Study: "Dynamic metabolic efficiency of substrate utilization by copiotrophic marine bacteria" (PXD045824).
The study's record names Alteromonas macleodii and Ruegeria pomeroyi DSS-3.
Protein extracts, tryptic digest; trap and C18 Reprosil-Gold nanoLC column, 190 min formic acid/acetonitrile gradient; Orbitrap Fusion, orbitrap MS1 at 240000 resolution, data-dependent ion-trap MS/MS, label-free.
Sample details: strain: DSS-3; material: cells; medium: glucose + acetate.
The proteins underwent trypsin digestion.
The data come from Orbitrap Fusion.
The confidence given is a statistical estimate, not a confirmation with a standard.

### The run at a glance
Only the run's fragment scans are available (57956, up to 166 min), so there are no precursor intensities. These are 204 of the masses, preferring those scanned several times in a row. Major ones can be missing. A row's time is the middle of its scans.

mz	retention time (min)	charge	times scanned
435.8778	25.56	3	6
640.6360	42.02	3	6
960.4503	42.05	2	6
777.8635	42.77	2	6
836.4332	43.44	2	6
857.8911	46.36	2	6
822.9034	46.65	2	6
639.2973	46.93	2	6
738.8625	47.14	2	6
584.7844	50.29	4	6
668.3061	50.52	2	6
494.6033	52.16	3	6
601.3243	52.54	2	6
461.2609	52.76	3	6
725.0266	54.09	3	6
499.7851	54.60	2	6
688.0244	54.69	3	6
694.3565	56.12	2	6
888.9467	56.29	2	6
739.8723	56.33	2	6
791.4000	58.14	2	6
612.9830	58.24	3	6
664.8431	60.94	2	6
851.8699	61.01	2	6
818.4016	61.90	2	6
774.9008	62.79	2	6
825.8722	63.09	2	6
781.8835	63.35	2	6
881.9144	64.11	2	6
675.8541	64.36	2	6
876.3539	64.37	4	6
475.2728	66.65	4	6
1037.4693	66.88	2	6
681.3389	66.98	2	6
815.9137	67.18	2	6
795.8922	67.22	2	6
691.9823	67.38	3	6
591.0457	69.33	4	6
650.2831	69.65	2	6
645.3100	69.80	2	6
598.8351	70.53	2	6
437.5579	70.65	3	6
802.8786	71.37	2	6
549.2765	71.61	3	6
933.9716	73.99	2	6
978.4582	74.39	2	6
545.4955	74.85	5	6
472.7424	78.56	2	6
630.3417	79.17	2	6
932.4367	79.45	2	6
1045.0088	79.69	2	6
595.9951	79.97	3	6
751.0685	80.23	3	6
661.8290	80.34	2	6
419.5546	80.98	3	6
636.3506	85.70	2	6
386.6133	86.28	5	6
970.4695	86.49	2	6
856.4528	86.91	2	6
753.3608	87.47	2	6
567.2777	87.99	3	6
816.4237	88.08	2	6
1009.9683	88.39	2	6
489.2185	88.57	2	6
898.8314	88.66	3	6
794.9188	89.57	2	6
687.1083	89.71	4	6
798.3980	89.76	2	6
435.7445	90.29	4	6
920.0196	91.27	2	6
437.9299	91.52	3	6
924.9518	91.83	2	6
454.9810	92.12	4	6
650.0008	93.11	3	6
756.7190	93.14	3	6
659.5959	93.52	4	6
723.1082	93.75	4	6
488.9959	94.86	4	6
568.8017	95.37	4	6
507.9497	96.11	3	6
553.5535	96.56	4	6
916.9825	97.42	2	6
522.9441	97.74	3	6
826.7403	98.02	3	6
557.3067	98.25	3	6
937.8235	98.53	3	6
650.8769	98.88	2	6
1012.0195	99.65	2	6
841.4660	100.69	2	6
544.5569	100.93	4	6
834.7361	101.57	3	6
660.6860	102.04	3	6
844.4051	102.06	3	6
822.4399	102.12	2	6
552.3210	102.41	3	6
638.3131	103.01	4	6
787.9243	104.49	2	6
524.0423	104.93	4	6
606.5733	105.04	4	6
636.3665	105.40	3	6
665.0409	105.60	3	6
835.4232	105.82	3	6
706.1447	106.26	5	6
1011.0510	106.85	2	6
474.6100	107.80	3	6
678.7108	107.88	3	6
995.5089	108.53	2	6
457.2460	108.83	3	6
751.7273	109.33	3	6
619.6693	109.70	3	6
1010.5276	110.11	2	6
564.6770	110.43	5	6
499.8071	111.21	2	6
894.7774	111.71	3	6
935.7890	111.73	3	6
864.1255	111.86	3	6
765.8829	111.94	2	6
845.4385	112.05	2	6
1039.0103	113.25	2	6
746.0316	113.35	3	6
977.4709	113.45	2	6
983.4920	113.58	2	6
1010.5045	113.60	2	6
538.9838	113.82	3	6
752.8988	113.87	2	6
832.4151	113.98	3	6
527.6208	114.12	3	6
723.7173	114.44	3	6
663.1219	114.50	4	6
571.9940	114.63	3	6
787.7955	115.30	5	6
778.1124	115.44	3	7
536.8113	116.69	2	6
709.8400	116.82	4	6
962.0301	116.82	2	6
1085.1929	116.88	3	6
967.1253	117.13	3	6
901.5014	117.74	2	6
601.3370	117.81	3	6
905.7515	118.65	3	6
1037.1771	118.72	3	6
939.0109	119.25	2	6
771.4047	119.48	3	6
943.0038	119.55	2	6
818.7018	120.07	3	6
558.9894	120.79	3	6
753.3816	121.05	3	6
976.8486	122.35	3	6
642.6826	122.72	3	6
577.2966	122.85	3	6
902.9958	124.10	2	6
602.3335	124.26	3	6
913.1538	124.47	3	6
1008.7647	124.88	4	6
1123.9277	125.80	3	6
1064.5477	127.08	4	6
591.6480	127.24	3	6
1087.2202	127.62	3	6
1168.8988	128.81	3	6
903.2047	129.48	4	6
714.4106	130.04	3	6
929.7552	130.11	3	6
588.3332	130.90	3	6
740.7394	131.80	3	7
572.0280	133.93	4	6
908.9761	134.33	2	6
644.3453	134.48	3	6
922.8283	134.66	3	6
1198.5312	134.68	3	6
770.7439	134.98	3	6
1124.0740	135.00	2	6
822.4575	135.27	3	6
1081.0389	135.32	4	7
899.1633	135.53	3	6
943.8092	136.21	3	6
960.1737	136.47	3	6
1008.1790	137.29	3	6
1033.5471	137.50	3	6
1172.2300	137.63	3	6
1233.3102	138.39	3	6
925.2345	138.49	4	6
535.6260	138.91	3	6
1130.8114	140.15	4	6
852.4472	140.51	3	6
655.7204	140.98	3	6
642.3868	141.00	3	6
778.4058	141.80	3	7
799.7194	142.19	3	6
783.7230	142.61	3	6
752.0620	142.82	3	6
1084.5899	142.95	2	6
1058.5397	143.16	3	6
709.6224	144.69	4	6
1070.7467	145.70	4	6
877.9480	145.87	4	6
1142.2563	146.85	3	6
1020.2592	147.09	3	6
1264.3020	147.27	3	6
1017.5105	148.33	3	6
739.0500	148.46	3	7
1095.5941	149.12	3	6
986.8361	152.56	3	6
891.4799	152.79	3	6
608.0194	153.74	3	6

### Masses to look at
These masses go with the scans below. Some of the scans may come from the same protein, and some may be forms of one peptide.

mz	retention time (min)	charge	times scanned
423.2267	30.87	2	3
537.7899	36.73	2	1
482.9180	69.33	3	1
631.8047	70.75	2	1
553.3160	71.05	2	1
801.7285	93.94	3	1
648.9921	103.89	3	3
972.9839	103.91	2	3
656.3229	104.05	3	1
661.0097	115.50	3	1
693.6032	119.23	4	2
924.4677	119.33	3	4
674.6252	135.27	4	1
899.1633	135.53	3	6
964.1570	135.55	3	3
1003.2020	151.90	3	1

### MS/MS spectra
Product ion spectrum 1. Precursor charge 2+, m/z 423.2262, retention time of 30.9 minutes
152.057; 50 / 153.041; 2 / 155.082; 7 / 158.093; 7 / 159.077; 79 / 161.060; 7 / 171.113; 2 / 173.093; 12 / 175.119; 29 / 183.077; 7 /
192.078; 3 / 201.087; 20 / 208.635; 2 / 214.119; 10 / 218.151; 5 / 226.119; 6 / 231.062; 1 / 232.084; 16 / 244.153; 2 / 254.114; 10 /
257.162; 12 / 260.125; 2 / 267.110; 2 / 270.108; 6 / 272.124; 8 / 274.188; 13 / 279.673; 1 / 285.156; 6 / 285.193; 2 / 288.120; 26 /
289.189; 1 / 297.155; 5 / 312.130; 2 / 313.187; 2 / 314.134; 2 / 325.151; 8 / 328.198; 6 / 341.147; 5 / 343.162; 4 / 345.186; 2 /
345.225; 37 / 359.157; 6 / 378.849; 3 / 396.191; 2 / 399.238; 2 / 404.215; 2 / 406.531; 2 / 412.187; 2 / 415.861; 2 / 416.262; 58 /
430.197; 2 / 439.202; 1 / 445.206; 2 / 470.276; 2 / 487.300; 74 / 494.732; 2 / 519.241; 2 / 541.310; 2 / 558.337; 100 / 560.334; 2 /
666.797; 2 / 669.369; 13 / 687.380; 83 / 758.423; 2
Potential peptides:
* SAEAAAAVR, high
Peak assignments: {"558.34": "y6+", "687.38": "y7+", "159.08": "b2+", "487.30": "y5+", "416.26": "y4+", "345.23": "y3+", "175.12": "y1+", "288.12": "b3+", "201.09": "internal-AE", "274.19": "y2+", "669.37": "y7-H2O+", "257.16": "y2-NH3+", "173.09": "internal-AE-CO", "254.11": "internal-AEA-H2O", "214.12": "internal-AAA", "272.12": "internal-AEA", "183.08": "internal-AE-H2O", "158.09": "y1-NH3+", "285.16": "internal-AAAA", "270.11": "b3-H2O+", "359.16": "b4+", "328.20": "y3-NH3+", "341.15": "b4-H2O+", "343.16": "internal-AEAA", "260.13": "a3+", "399.24": "y4-NH3+", "758.42": "y8+", "244.15": "y5++", "541.31": "y6-NH3+", "313.19": "internal-AAAV", "412.19": "b5-H2O+", "171.11": "internal-AV", "430.20": "b5+", "470.28": "y5-NH3+", "208.64": "y4++", "279.67": "y6++"}

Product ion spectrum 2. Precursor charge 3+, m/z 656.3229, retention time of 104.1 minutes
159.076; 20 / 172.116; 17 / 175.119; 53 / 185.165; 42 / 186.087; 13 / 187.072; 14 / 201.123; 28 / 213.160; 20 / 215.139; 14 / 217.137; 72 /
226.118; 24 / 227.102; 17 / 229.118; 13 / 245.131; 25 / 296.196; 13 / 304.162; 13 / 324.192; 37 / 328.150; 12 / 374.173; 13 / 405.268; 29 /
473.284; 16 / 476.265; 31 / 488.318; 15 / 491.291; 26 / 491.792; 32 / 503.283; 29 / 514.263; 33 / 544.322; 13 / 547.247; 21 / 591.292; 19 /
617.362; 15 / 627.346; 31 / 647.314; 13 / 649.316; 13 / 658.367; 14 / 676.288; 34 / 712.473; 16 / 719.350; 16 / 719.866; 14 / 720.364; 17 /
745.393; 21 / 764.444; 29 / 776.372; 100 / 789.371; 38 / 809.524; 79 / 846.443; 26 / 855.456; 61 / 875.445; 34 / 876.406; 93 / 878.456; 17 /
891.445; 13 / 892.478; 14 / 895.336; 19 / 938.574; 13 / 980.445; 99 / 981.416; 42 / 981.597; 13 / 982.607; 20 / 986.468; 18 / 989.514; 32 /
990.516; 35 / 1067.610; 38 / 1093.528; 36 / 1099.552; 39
Potential peptides:
* DANDLTNELLTSNAANLR with a sodium ion in place of a proton (+21.982 Da) (unlocalised), low
Peak assignments: {"175.12": "y1+", "846.44": "y8+", "745.39": "y7+", "159.08": "a2+", "895.34": "b8+", "720.36": "y13++ 13C", "473.28": "y4+", "658.37": "y6+", "719.87": "y13++", "187.07": "b2+", "544.32": "y5+"}

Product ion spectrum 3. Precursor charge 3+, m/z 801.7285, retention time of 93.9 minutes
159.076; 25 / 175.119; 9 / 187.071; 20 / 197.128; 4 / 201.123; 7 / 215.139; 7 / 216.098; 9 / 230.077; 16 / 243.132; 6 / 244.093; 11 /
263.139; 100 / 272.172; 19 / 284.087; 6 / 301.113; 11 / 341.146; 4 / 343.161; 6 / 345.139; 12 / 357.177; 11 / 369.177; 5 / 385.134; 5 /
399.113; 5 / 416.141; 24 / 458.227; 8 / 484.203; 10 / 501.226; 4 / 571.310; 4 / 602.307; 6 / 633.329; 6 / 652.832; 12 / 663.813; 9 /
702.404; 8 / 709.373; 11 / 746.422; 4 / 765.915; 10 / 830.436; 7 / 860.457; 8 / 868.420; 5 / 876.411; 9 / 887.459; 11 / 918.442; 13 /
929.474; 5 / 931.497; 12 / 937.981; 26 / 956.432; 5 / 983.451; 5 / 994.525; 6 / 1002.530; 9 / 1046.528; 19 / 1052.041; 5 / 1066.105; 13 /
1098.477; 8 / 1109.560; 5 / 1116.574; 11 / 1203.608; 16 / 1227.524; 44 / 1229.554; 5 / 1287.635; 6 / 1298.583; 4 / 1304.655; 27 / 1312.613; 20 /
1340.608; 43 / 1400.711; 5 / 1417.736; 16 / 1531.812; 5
Potential peptides:
* DANDLTNELLTSNAANLRESNK, high
Peak assignments: {"1304.66": "y12+", "937.98": "y17++", "159.08": "a2+", "416.14": "b4+", "187.07": "b2+", "1417.74": "y13+", "1203.61": "y11+", "345.14": "internal-TNE", "931.50": "y8+", "652.83": "y12++", "887.46": "y16++", "709.37": "y13++", "1116.57": "y10+", "301.11": "b3+", "357.18": "internal-NEL", "765.92": "y14++", "1002.53": "y9+", "860.46": "y7+", "458.23": "internal-LTNE", "830.44": "y15++", "994.53": "y18++", "343.16": "internal-NDL", "1287.64": "y12-NH3+", "633.33": "y5+", "284.09": "b3-NH3+", "602.31": "y11++", "399.11": "b4-NH3+", "1400.71": "y13-NH3+", "929.47": "y17-NH3++", "1052.04": "y19++"}
Looks chimeric with: GRGPASGGIDDDEIPF/2 at m/z 801.87, with y2+ 263.14, b11+ 983.45, b12+ 1098.48, b13+ 1227.52, b14+ 1340.61

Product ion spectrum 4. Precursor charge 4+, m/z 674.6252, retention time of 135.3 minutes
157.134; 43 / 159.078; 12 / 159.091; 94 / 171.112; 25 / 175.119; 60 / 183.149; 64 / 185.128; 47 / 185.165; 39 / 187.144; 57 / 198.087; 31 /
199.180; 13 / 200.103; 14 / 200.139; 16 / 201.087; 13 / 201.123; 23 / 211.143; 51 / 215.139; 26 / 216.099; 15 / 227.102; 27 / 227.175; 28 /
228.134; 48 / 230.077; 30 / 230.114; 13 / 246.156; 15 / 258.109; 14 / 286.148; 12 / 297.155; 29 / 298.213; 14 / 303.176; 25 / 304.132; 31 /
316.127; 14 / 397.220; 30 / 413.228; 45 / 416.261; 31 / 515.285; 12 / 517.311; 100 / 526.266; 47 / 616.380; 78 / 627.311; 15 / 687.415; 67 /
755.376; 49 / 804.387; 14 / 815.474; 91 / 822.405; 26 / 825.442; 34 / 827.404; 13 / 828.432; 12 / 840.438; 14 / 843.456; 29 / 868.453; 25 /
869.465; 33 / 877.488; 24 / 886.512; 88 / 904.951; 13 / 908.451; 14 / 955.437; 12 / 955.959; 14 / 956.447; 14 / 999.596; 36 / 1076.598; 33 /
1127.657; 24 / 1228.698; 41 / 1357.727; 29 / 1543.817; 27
Potential peptides:
* INSTLVNTVPLWETQLAQAVTIQR, high
Peak assignments: {"517.31": "y4+", "159.09": "imm(W)", "815.47": "y7+", "886.51": "y8+", "616.38": "y5+", "687.42": "y6+", "183.15": "internal-PL-CO", "175.12": "y1+", "187.14": "internal-TL-CO", "211.14": "internal-PL", "755.38": "internal-PLWETQ", "228.13": "b2+", "185.13": "internal-LA", "526.27": "internal-PLWE", "157.13": "internal-LA-CO", "1228.70": "y11+", "999.60": "y9+", "825.44": "b8-H2O+", "198.09": "internal-NT-H2O", "416.26": "y3+", "1357.73": "y12+", "843.46": "b8+", "297.16": "b3-H2O+", "1543.82": "y13+", "215.14": "internal-TL", "303.18": "y2+", "171.11": "internal-AV", "877.49": "y15++", "1127.66": "y10+", "201.12": "internal-TV", "200.14": "a2+", "627.31": "internal-PLWET", "216.10": "internal-NT", "316.13": "internal-WE", "200.10": "internal-AQ", "230.11": "internal-TQ", "286.15": "y2-NH3+"}

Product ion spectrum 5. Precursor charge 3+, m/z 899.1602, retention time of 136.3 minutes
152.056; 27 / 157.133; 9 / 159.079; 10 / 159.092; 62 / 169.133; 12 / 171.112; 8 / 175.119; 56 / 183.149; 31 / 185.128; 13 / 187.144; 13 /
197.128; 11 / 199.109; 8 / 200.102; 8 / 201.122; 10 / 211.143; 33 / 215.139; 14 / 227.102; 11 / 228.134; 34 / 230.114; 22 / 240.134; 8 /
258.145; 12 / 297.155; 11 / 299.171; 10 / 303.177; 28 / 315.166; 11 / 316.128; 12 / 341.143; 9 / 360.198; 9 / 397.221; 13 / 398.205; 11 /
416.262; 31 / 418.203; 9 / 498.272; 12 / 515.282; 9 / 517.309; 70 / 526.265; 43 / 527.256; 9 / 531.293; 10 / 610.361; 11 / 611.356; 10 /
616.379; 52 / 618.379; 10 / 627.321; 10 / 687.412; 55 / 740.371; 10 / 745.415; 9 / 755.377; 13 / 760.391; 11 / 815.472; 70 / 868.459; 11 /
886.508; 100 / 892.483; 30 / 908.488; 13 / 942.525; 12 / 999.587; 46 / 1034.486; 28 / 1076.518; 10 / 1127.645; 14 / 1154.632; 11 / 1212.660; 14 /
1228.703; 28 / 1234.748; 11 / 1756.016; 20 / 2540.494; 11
The same neutral mass as scan 4, at another charge. Shared peaks include scan 4's y4+, y5+, y6+, y7+, y8+, y9+, y10+ and y11+.
Potential peptides:
* INSTLVNTVPLWETQLAQAVTIQR, high
Peak assignments: {"886.51": "y8+", "517.31": "y4+", "815.47": "y7+", "159.09": "imm(W)", "175.12": "y1+", "687.41": "y6+", "616.38": "y5+", "999.59": "y9+", "526.27": "internal-PLWE", "228.13": "b2+", "211.14": "internal-PL", "183.15": "internal-PL-CO", "416.26": "y3+", "1228.70": "y11+", "303.18": "y2+", "230.11": "internal-TQ", "1127.65": "y10+", "215.14": "internal-TL", "397.22": "internal-PLW", "187.14": "internal-TL-CO", "185.13": "internal-LA", "316.13": "internal-WE", "942.53": "b9+", "169.13": "internal-VP-CO", "610.36": "b6-H2O+", "315.17": "b3+", "398.21": "b4-H2O+", "197.13": "internal-VP", "297.16": "b3-H2O+", "299.17": "internal-QAV", "201.12": "internal-TV", "157.13": "internal-LA-CO", "200.10": "internal-AQ", "171.11": "internal-AV"}

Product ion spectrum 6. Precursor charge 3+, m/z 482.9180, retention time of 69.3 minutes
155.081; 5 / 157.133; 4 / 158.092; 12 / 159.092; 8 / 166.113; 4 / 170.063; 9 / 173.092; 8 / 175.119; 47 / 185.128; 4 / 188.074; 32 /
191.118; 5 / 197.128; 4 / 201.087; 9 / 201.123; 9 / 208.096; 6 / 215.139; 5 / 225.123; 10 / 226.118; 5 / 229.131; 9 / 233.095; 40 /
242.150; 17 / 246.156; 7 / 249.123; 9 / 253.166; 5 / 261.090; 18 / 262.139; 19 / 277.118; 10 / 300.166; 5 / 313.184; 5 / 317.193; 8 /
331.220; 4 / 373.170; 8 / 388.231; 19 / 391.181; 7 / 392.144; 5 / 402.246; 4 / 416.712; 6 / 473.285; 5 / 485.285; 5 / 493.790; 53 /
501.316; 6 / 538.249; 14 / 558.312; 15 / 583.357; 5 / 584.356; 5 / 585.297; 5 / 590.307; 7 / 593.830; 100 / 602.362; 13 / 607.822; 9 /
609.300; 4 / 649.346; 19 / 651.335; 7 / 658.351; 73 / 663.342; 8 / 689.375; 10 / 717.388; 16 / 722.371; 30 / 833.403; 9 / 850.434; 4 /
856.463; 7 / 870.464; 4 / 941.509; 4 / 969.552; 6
Potential peptides:
* MEAELRDTLAAAR, high
Peak assignments: {"593.83": "y11++", "658.35": "y12++", "493.79": "y9++", "175.12": "y1+", "233.10": "a2+", "649.35": "y12-H2O++", "388.23": "y4+", "261.09": "b2+", "717.39": "y7+", "558.31": "y10++", "602.36": "y6+", "158.09": "y1-NH3+", "201.09": "internal-EA", "229.13": "y2-NH3+", "173.09": "internal-EA-CO", "317.19": "y3+", "856.46": "y8-NH3+", "246.16": "y2+", "501.32": "y5+", "969.55": "y9-NH3+", "300.17": "y3-NH3+", "584.36": "y6-H2O+", "215.14": "internal-TL", "185.13": "internal-LA", "157.13": "internal-LA-CO", "197.13": "internal-TL-H2O"}

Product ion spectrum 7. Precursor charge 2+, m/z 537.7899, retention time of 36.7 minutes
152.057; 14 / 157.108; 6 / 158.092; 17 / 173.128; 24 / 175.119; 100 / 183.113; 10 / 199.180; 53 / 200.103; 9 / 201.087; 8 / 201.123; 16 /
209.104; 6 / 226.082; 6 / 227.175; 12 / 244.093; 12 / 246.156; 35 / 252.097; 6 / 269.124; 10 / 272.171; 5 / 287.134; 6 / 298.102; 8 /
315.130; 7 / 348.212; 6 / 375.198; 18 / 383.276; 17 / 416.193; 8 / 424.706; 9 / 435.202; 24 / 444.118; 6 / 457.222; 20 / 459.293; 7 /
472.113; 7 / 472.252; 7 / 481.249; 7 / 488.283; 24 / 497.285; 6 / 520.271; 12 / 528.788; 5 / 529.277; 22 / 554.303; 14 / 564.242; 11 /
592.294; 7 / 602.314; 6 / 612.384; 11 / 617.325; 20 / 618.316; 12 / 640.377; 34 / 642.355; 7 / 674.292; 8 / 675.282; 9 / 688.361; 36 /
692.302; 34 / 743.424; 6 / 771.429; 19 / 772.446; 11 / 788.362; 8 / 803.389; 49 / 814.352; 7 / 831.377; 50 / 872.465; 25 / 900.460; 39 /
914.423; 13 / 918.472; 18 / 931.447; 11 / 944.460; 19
Potential peptides:
* LIRQEMER, high
Peak assignments: {"175.12": "y1+", "199.18": "a2+", "831.38": "y6-NH3+", "900.46": "b7+", "692.30": "y5+", "640.38": "b5+", "872.47": "a7+", "435.20": "y3+", "529.28": "prec-NH3++", "944.46": "y7-NH3+", "158.09": "y1-NH3+", "383.28": "b3+", "227.18": "b2+", "612.38": "a5+", "564.24": "y4+", "675.28": "y5-NH3+", "424.71": "y6++", "416.19": "y6-NH3++", "674.29": "y5-H2O+", "481.25": "y7++", "157.11": "y1-H2O+", "287.13": "y2-NH3+", "528.79": "prec-H2O++"}
Looks chimeric with: AAQDAEIEAR/2 at m/z 537.26, with y2+ 246.16, y3+ 375.20, y4+ 488.28, y5+ 617.33, y6+ 688.36, y7+ 803.39, y8+ 931.45

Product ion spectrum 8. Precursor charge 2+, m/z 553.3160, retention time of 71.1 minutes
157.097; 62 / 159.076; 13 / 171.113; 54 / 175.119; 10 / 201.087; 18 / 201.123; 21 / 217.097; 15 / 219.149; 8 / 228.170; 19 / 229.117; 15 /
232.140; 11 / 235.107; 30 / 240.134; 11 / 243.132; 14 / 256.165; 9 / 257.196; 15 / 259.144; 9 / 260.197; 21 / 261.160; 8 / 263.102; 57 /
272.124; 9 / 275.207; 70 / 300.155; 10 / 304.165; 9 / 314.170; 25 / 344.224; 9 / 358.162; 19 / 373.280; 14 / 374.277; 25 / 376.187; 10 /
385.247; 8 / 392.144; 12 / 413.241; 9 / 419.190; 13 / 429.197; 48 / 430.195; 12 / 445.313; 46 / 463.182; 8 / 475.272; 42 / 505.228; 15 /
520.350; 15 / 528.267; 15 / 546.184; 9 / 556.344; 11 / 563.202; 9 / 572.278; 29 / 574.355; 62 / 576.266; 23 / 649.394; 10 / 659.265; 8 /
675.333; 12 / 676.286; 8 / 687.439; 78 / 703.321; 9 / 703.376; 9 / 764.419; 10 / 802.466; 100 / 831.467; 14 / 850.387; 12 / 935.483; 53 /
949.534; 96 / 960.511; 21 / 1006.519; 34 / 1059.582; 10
Potential peptides:
* GVFDIEAVKK, high
Peak assignments: {"802.47": "y7+", "949.53": "y8+", "687.44": "y6+", "275.21": "y2+", "574.36": "y5+", "157.10": "b2+", "263.10": "internal-FD", "429.20": "internal-DIEA", "445.31": "y4+", "475.27": "y8++", "235.11": "internal-FD-CO", "374.28": "y3+", "314.17": "internal-IEA", "201.12": "internal-DI-CO", "358.16": "internal-DIE", "228.17": "internal-VK", "201.09": "internal-EA", "229.12": "internal-DI", "505.23": "internal-FDIE", "257.20": "y2-H2O+", "243.13": "internal-IE", "419.19": "b4+", "556.34": "y5-H2O+", "300.16": "internal-EAV", "376.19": "internal-FDI", "413.24": "internal-IEAV", "304.17": "b3+", "344.22": "y6++"}
Looks chimeric with: VAGNDEFIIK/2 at m/z 553.30, with b2+ 171.11, y2+ 260.20, y3+ 373.28, y4+ 520.35, y5+ 649.39, y6+ 764.42, y8+ 935.48, y9+ 1006.52

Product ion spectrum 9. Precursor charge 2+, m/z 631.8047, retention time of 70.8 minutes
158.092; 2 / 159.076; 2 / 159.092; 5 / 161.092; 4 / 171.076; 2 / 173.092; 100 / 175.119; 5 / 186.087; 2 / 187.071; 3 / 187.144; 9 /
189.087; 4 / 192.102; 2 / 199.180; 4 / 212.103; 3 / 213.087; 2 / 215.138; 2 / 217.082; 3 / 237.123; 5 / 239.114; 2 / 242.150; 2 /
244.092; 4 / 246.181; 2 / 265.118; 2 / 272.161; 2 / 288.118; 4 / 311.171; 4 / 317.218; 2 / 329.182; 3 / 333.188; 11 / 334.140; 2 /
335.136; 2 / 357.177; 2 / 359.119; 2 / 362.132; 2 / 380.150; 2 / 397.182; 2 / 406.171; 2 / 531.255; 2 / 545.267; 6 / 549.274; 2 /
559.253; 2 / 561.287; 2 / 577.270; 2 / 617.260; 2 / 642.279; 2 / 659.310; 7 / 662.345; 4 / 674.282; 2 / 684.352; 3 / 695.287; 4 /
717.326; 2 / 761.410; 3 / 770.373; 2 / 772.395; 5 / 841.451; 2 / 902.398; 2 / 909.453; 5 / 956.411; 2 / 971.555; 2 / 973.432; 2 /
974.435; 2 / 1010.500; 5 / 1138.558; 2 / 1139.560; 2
Potential peptides:
* ADGIGYNAGTAVPG, fairly high
Peak assignments: {"173.09": "y2+", "244.09": "b3+", "329.18": "a4+", "187.07": "b2+", "406.17": "internal-GYNA", "902.40": "b10-H2O+", "335.14": "internal-GYN", "674.28": "b7-NH3+", "974.44": "b11-H2O+ 13C", "158.09": "internal-NA-CO", "559.25": "b6-H2O+", "272.16": "y3+", "159.08": "a2+", "973.43": "b11-H2O+", "186.09": "internal-NA", "357.18": "b4+"}
Looks chimeric with: STYTDALQTHINPDTGR/3 at m/z 630.64, with y1+ 175.12, b2+ 189.09, y3+ 333.19, y5+ 545.27, y6+ 659.31, y7+ 772.40, y8+ 909.45, y9+ 1010.50, y10+ 1138.56

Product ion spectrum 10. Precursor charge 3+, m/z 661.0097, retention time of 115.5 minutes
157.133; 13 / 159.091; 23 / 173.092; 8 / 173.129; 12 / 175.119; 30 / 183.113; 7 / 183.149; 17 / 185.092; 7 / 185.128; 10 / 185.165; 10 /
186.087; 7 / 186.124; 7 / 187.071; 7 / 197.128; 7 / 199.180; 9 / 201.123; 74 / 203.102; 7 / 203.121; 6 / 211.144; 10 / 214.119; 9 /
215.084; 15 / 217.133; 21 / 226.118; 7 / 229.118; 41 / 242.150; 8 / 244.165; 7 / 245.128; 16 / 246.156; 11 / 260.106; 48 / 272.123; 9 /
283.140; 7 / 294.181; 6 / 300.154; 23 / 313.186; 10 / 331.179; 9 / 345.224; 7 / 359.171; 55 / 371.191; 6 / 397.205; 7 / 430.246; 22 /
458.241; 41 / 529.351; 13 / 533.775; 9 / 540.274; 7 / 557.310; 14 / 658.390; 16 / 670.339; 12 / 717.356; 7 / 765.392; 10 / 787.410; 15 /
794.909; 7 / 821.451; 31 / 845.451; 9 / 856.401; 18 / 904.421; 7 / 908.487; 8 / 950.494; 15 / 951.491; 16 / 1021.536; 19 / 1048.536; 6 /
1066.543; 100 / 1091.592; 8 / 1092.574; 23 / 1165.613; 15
Potential peptides:
* AGMVPFNVVPLGEATWHR, fairly high
Peak assignments: {"1066.54": "y9+", "359.17": "b4+", "260.11": "b3+", "458.24": "internal-VPFN", "175.12": "y1+", "300.15": "y4++", "159.09": "imm(W)", "856.40": "y7+", "1165.61": "y10+", "557.31": "internal-PFNVV", "670.34": "y5+", "313.19": "internal-NVV", "331.18": "a4+", "533.78": "y9++", "1048.54": "y9-H2O+", "371.19": "internal-LGEA"}

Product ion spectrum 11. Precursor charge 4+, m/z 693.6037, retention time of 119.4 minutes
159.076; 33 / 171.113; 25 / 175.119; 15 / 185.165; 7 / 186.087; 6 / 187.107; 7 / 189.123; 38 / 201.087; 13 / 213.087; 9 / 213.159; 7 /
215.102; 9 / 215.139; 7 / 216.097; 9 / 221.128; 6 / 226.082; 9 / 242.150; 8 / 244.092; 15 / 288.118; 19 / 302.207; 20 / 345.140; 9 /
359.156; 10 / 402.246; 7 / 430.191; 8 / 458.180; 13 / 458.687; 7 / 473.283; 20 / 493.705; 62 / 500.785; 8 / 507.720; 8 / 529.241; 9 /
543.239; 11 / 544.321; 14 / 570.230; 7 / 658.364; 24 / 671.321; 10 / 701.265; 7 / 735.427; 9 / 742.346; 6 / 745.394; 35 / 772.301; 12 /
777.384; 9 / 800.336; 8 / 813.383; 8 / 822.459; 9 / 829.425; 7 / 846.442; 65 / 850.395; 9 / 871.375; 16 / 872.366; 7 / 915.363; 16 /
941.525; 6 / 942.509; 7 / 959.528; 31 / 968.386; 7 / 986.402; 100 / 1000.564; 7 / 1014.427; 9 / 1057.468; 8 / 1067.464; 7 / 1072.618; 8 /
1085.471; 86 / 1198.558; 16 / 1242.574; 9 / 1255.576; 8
Compared with scan 1, this peptide measures about 1925.95 Da heavier. The peaks in common include scan 1's b2+, b3+, b4+, b5+ and y1+.
Potential peptides:
* SAEAAAAVRDANDLTNELLTSNAANLR, high
Peak assignments: {"846.44": "y8+", "745.39": "y7+", "159.08": "b2+", "959.53": "y9+", "658.36": "y6+", "473.28": "y4+", "288.12": "b3+", "175.12": "y1+", "544.32": "y5+", "359.16": "b4+", "1242.57": "b13+", "345.14": "internal-TNE", "850.40": "b17++", "242.15": "internal-AAV", "1072.62": "y10+", "430.19": "b5+", "402.25": "y3+"}

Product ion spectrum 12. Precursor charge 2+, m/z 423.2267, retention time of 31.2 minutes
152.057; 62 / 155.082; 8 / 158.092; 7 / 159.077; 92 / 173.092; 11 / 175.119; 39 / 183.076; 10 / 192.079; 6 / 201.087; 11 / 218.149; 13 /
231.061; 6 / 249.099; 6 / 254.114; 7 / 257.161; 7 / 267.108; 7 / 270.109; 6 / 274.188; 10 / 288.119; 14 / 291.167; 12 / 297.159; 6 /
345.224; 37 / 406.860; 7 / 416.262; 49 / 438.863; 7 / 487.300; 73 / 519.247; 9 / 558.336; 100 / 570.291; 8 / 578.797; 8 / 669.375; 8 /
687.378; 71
The same precursor as scan 1 and at about the same time. Shared peaks include that scan's b3+, y1+, y2+, y3+, y4+, y5+, y6+ and y7+.
Potential peptides:
* SAEAAAAVR, high
Peak assignments: {"558.34": "y6+", "159.08": "b2+", "487.30": "y5+", "687.38": "y7+", "416.26": "y4+", "175.12": "y1+", "345.22": "y3+", "288.12": "b3+", "173.09": "internal-AE-CO", "201.09": "internal-AE", "274.19": "y2+", "183.08": "internal-AE-H2O", "669.38": "y7-H2O+", "257.16": "y2-NH3+", "158.09": "y1-NH3+", "270.11": "b3-H2O+"}

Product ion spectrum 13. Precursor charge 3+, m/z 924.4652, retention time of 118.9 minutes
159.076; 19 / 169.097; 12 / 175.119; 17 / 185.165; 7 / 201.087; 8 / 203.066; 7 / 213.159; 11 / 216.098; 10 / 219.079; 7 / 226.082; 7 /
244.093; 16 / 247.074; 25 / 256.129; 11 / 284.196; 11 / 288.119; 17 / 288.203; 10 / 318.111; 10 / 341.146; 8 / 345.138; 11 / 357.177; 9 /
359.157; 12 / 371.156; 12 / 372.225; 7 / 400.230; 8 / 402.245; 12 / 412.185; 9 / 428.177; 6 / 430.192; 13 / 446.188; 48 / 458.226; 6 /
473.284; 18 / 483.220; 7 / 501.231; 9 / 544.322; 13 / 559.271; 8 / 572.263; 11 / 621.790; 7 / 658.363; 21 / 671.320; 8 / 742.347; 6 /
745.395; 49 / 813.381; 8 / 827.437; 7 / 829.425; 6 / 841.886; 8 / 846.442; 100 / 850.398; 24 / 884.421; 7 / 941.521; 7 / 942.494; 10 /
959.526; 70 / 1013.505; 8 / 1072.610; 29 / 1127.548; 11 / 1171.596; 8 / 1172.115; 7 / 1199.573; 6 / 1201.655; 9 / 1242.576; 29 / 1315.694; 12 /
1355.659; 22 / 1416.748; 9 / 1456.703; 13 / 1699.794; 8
Same neutral mass as scan 11, in a different charge state. The peaks in common include that scan's y3+, y4+, y5+, y6+, y7+, y8+, y9+ and y10+.
Potential peptides:
* SAEAAAAVRDANDLTNELLTSNAANLR, high
Peak assignments: {"846.44": "y8+", "959.53": "y9+", "745.40": "y7+", "1242.58": "b13+", "1072.61": "y10+", "850.40": "b17++", "1355.66": "b14+", "658.36": "y6+", "159.08": "b2+", "473.28": "y4+", "175.12": "y1+", "288.12": "b3+", "244.09": "internal-NE", "1456.70": "b15+", "430.19": "b5+", "544.32": "y5+", "402.25": "y3+", "1315.69": "y12+", "359.16": "b4+", "345.14": "internal-TNE", "1127.55": "b12+", "572.26": "b7+", "288.20": "y2+", "216.10": "internal-TN", "942.49": "y9-NH3+", "501.23": "b6+", "1416.75": "y13+", "1201.66": "y11+", "412.19": "b5-H2O+", "357.18": "internal-NEL", "1699.79": "b17+", "841.89": "b17-NH3++", "1013.51": "b11+", "201.09": "internal-AE", "1171.60": "y22++", "341.15": "b4-H2O+", "827.44": "b9+", "621.79": "b13++", "226.08": "internal-NE-H2O", "483.22": "b6-H2O+", "941.52": "y9-H2O+", "829.43": "y8-NH3+", "458.23": "internal-LTNE"}

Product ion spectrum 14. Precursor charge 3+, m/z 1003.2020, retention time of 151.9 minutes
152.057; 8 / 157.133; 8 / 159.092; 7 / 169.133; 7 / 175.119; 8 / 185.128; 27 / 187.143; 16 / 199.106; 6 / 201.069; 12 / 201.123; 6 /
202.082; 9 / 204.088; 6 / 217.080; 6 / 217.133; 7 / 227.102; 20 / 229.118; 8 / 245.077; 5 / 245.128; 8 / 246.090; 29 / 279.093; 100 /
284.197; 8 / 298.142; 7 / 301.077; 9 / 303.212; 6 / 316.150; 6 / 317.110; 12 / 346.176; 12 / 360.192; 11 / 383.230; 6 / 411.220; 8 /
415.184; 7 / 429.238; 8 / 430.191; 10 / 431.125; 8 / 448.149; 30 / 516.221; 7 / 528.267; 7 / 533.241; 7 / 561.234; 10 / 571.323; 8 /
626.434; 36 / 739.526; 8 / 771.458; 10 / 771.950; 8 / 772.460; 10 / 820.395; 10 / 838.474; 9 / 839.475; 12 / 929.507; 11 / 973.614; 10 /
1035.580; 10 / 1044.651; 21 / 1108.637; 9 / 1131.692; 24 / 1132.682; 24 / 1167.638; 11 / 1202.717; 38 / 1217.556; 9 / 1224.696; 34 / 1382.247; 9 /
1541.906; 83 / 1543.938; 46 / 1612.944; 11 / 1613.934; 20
Potential peptides:
* MNSDILYTIVDEAPELASASFLPIIRK via the M+1 peak, fairly high
Peak assignments: {"1541.91": "y14+", "1202.72": "y11+", "626.43": "y5+", "448.15": "b4+", "246.09": "b2+", "1131.69": "y10+", "1044.65": "y9+", "1613.93": "y15+ 13C", "317.11": "internal-NSD", "1612.94": "y15+", "973.61": "y8+", "430.19": "internal-NSDI", "561.23": "b5+", "771.46": "y14++", "739.53": "y6+", "411.22": "internal-APEL", "431.13": "b4-NH3+", "298.14": "internal-EAP", "533.24": "a5+", "415.18": "internal-VDEA", "316.15": "internal-SDI", "303.21": "y2+"}

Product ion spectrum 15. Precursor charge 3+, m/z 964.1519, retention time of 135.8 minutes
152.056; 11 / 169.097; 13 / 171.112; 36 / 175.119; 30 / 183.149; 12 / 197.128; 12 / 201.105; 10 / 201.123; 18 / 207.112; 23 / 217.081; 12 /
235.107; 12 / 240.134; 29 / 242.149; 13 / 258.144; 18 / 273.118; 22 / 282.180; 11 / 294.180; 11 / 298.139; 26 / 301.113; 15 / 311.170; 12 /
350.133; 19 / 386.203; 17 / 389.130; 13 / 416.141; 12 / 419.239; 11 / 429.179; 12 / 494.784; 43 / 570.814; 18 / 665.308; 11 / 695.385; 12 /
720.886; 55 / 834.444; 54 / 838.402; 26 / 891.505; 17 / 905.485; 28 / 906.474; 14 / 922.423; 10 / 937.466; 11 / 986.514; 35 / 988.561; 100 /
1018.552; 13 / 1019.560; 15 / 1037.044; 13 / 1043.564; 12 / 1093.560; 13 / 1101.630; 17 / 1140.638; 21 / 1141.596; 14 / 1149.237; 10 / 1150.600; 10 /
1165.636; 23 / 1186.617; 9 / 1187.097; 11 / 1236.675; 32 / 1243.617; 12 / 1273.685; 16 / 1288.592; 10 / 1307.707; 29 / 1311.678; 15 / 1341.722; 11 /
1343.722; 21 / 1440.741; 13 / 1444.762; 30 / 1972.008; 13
Potential peptides:
* AVSFDGQDVPAEMVHAAFLAPLAASYGR, fairly high
Peak assignments: {"834.44": "y8+", "171.11": "b2+", "986.51": "y19++", "1236.68": "y12+", "1444.76": "y14+", "175.12": "y1+", "240.13": "b3-H2O+", "1307.71": "y13+", "905.49": "y9+", "298.14": "internal-PAE", "1165.64": "y11+", "350.13": "internal-SFD", "258.14": "b3+", "301.11": "internal-DGQ", "1019.56": "y10+ 13C", "1093.56": "y21++", "1018.55": "y10+", "1972.01": "y19+", "429.18": "internal-PAEM", "416.14": "internal-DGQD", "1243.62": "y24++", "665.31": "internal-PAEMVH", "282.18": "internal-LAP"}
Looks chimeric with: SGGAILGESSDALELSEGDLPPVIYFPR/3 at m/z 963.82, with b4+ 273.12, b5+ 386.20, y3+ 419.24, y5+ 695.39, y7+ 891.51, y8+ 988.56, y11+ 1273.69

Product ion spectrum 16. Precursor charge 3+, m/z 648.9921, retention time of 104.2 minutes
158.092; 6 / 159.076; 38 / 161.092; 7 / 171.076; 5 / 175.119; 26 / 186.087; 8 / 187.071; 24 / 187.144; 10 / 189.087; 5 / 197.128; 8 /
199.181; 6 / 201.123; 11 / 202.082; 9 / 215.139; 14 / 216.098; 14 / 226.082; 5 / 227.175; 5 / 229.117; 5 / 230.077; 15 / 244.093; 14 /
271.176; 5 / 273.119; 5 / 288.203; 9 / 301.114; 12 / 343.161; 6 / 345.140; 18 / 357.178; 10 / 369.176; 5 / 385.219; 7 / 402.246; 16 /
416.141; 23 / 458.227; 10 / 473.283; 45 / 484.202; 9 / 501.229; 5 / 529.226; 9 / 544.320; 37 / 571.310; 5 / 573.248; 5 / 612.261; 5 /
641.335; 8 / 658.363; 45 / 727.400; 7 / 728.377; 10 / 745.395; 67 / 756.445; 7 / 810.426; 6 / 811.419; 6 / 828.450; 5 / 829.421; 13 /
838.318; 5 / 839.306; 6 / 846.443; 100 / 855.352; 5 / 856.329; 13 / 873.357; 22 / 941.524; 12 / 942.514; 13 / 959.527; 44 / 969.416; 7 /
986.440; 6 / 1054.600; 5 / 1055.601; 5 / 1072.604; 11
Compared with scan 3, this peptide measures about 458.21 Da lighter. Recurring here: that scan's b2+, b3+ and b4+. Shifted by that mass: scan 3's y5+ to 175.12 (y1+ here), y7+ to 402.25 (y3+ here), y8+ to 473.28 (y4+ here), y9+ to 544.32 (y5+ here), y10+ to 658.36 (y6+ here).
Potential peptides:
* DANDLTNELLTSNAANLR, high
Peak assignments: {"846.44": "y8+", "745.40": "y7+", "658.36": "y6+", "473.28": "y4+", "959.53": "y9+", "159.08": "a2+", "544.32": "y5+", "175.12": "y1+", "187.07": "b2+", "416.14": "b4+", "873.36": "b8+", "345.14": "internal-TNE", "402.25": "y3+", "230.08": "internal-ND", "244.09": "internal-NE", "215.14": "internal-LT", "216.10": "internal-TN", "829.42": "y8-NH3+", "856.33": "b8-NH3+", "301.11": "b3+", "941.52": "y9-H2O+", "1072.60": "y10+", "201.12": "internal-DL-CO", "187.14": "internal-LT-CO", "458.23": "internal-LTNE", "357.18": "internal-NEL", "202.08": "internal-SN", "288.20": "y2+", "529.23": "b5+", "186.09": "internal-AN", "197.13": "internal-LT-H2O", "641.34": "y6-NH3+", "385.22": "y3-NH3+", "969.42": "b9-NH3+", "161.09": "internal-TS-CO", "158.09": "y1-NH3+", "199.18": "internal-LL-CO", "986.44": "b9+", "343.16": "internal-NDL", "226.08": "internal-NE-H2O", "612.26": "b6-H2O+", "227.18": "internal-LL", "855.35": "b8-H2O+", "271.18": "y2-NH3+", "501.23": "a5+", "189.09": "internal-TS", "229.12": "internal-DL", "1055.60": "y10-H2O+ 13C", "171.08": "internal-TS-H2O", "273.12": "a3+", "1054.60": "y10-H2O+"}

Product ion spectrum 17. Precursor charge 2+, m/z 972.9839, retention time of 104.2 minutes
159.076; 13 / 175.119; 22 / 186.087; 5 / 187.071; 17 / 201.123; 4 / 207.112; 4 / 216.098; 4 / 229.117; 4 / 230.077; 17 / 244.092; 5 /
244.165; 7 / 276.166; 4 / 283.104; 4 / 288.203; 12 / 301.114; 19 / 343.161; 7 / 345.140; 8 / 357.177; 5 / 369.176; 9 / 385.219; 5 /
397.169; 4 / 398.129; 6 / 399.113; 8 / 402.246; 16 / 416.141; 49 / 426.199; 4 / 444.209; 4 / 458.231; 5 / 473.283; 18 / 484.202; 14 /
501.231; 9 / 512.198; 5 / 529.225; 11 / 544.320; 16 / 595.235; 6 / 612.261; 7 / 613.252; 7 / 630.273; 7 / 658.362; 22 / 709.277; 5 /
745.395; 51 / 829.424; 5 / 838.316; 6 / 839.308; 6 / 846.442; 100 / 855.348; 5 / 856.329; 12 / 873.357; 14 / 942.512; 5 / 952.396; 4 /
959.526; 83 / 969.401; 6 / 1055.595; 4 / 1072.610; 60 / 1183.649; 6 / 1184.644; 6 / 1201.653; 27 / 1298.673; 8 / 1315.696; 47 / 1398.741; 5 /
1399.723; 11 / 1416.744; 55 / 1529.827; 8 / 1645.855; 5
Same neutral mass as scan 16, at another charge and at about the same time. Recurring here: that scan's y3+, y4+, y5+, y6+, y7+, y8+, y9+ and y10+.
Potential peptides:
* DANDLTNELLTSNAANLR, high
Peak assignments: {"846.44": "y8+", "959.53": "y9+", "1072.61": "y10+", "1416.74": "y13+", "745.40": "y7+", "416.14": "b4+", "1315.70": "y12+", "1201.65": "y11+", "658.36": "y6+", "175.12": "y1+", "301.11": "b3+", "473.28": "y4+", "187.07": "b2+", "230.08": "internal-ND", "402.25": "y3+", "544.32": "y5+", "873.36": "b8+", "159.08": "a2+", "288.20": "y2+", "856.33": "b8-NH3+", "1399.72": "y13-NH3+", "529.23": "b5+", "501.23": "a5+", "1529.83": "y14+", "1298.67": "y12-NH3+", "345.14": "internal-TNE", "399.11": "b4-NH3+", "630.27": "b6+", "613.25": "b6-NH3+", "612.26": "b6-H2O+", "343.16": "internal-NDL", "398.13": "b4-H2O+", "1184.64": "y11-H2O+ 13C", "1183.65": "y11-H2O+", "244.09": "internal-NE", "186.09": "internal-AN", "357.18": "internal-NEL", "385.22": "y3-NH3+", "1398.74": "y13-H2O+", "512.20": "b5-NH3+", "855.35": "b8-H2O+", "216.10": "internal-TN", "444.21": "internal-NDLT", "283.10": "b3-H2O+", "229.12": "internal-DL", "201.12": "internal-DL-CO"}

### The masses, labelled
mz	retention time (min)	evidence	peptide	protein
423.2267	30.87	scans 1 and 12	SAEAAAAVR	Tellurite resistance protein (Q5LP64)
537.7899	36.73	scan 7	LIRQEMER	Tellurite resistance protein (Q5LP64)
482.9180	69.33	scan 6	MEAELRDTLAAAR	Tellurite resistance protein (Q5LP64)
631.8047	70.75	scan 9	ADGIGYNAGTAVPG	Tellurite resistance protein (Q5LP64)
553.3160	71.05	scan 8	GVFDIEAVKK	Tellurite resistance protein (Q5LP64)
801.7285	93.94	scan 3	DANDLTNELLTSNAANLRESNK	Tellurite resistance protein (Q5LP64)
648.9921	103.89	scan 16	DANDLTNELLTSNAANLR	Tellurite resistance protein (Q5LP64)
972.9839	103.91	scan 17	DANDLTNELLTSNAANLR	Tellurite resistance protein (Q5LP64)
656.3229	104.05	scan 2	DANDLTNELLTSNAANLR + a sodium ion in place of a proton (+21.982 Da) (site open) (only a guess)	Tellurite resistance protein (Q5LP64), if the peptide is right
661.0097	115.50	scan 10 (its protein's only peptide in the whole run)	AGMVPFNVVPLGEATWHR	panE-1 (rests on one peptide)
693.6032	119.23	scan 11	SAEAAAAVRDANDLTNELLTSNAANLR	Tellurite resistance protein (Q5LP64)
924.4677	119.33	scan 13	SAEAAAAVRDANDLTNELLTSNAANLR	Tellurite resistance protein (Q5LP64)
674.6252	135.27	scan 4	INSTLVNTVPLWETQLAQAVTIQR	Tellurite resistance protein (Q5LP64)
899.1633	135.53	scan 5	INSTLVNTVPLWETQLAQAVTIQR	Tellurite resistance protein (Q5LP64)
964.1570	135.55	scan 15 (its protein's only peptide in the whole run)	AVSFDGQDVPAEMVHAAFLAPLAASYGR	Isochorismatase family protein (Q5LMJ1) (rests on one peptide)
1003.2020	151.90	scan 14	MNSDILYTIVDEAPELASASFLPIIRK via the M+1 peak	icd

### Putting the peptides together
- Scans 1, 3, 4, 5, 6, 7, 8, 9, 11, 12, 13, 16 and 17: 9 peptides of Tellurite resistance protein (SPO2986, Q5LP64). These scans cover residues 263-335, 368-380 and 383-396 of its 396 residues. Scan 2 may belong here too.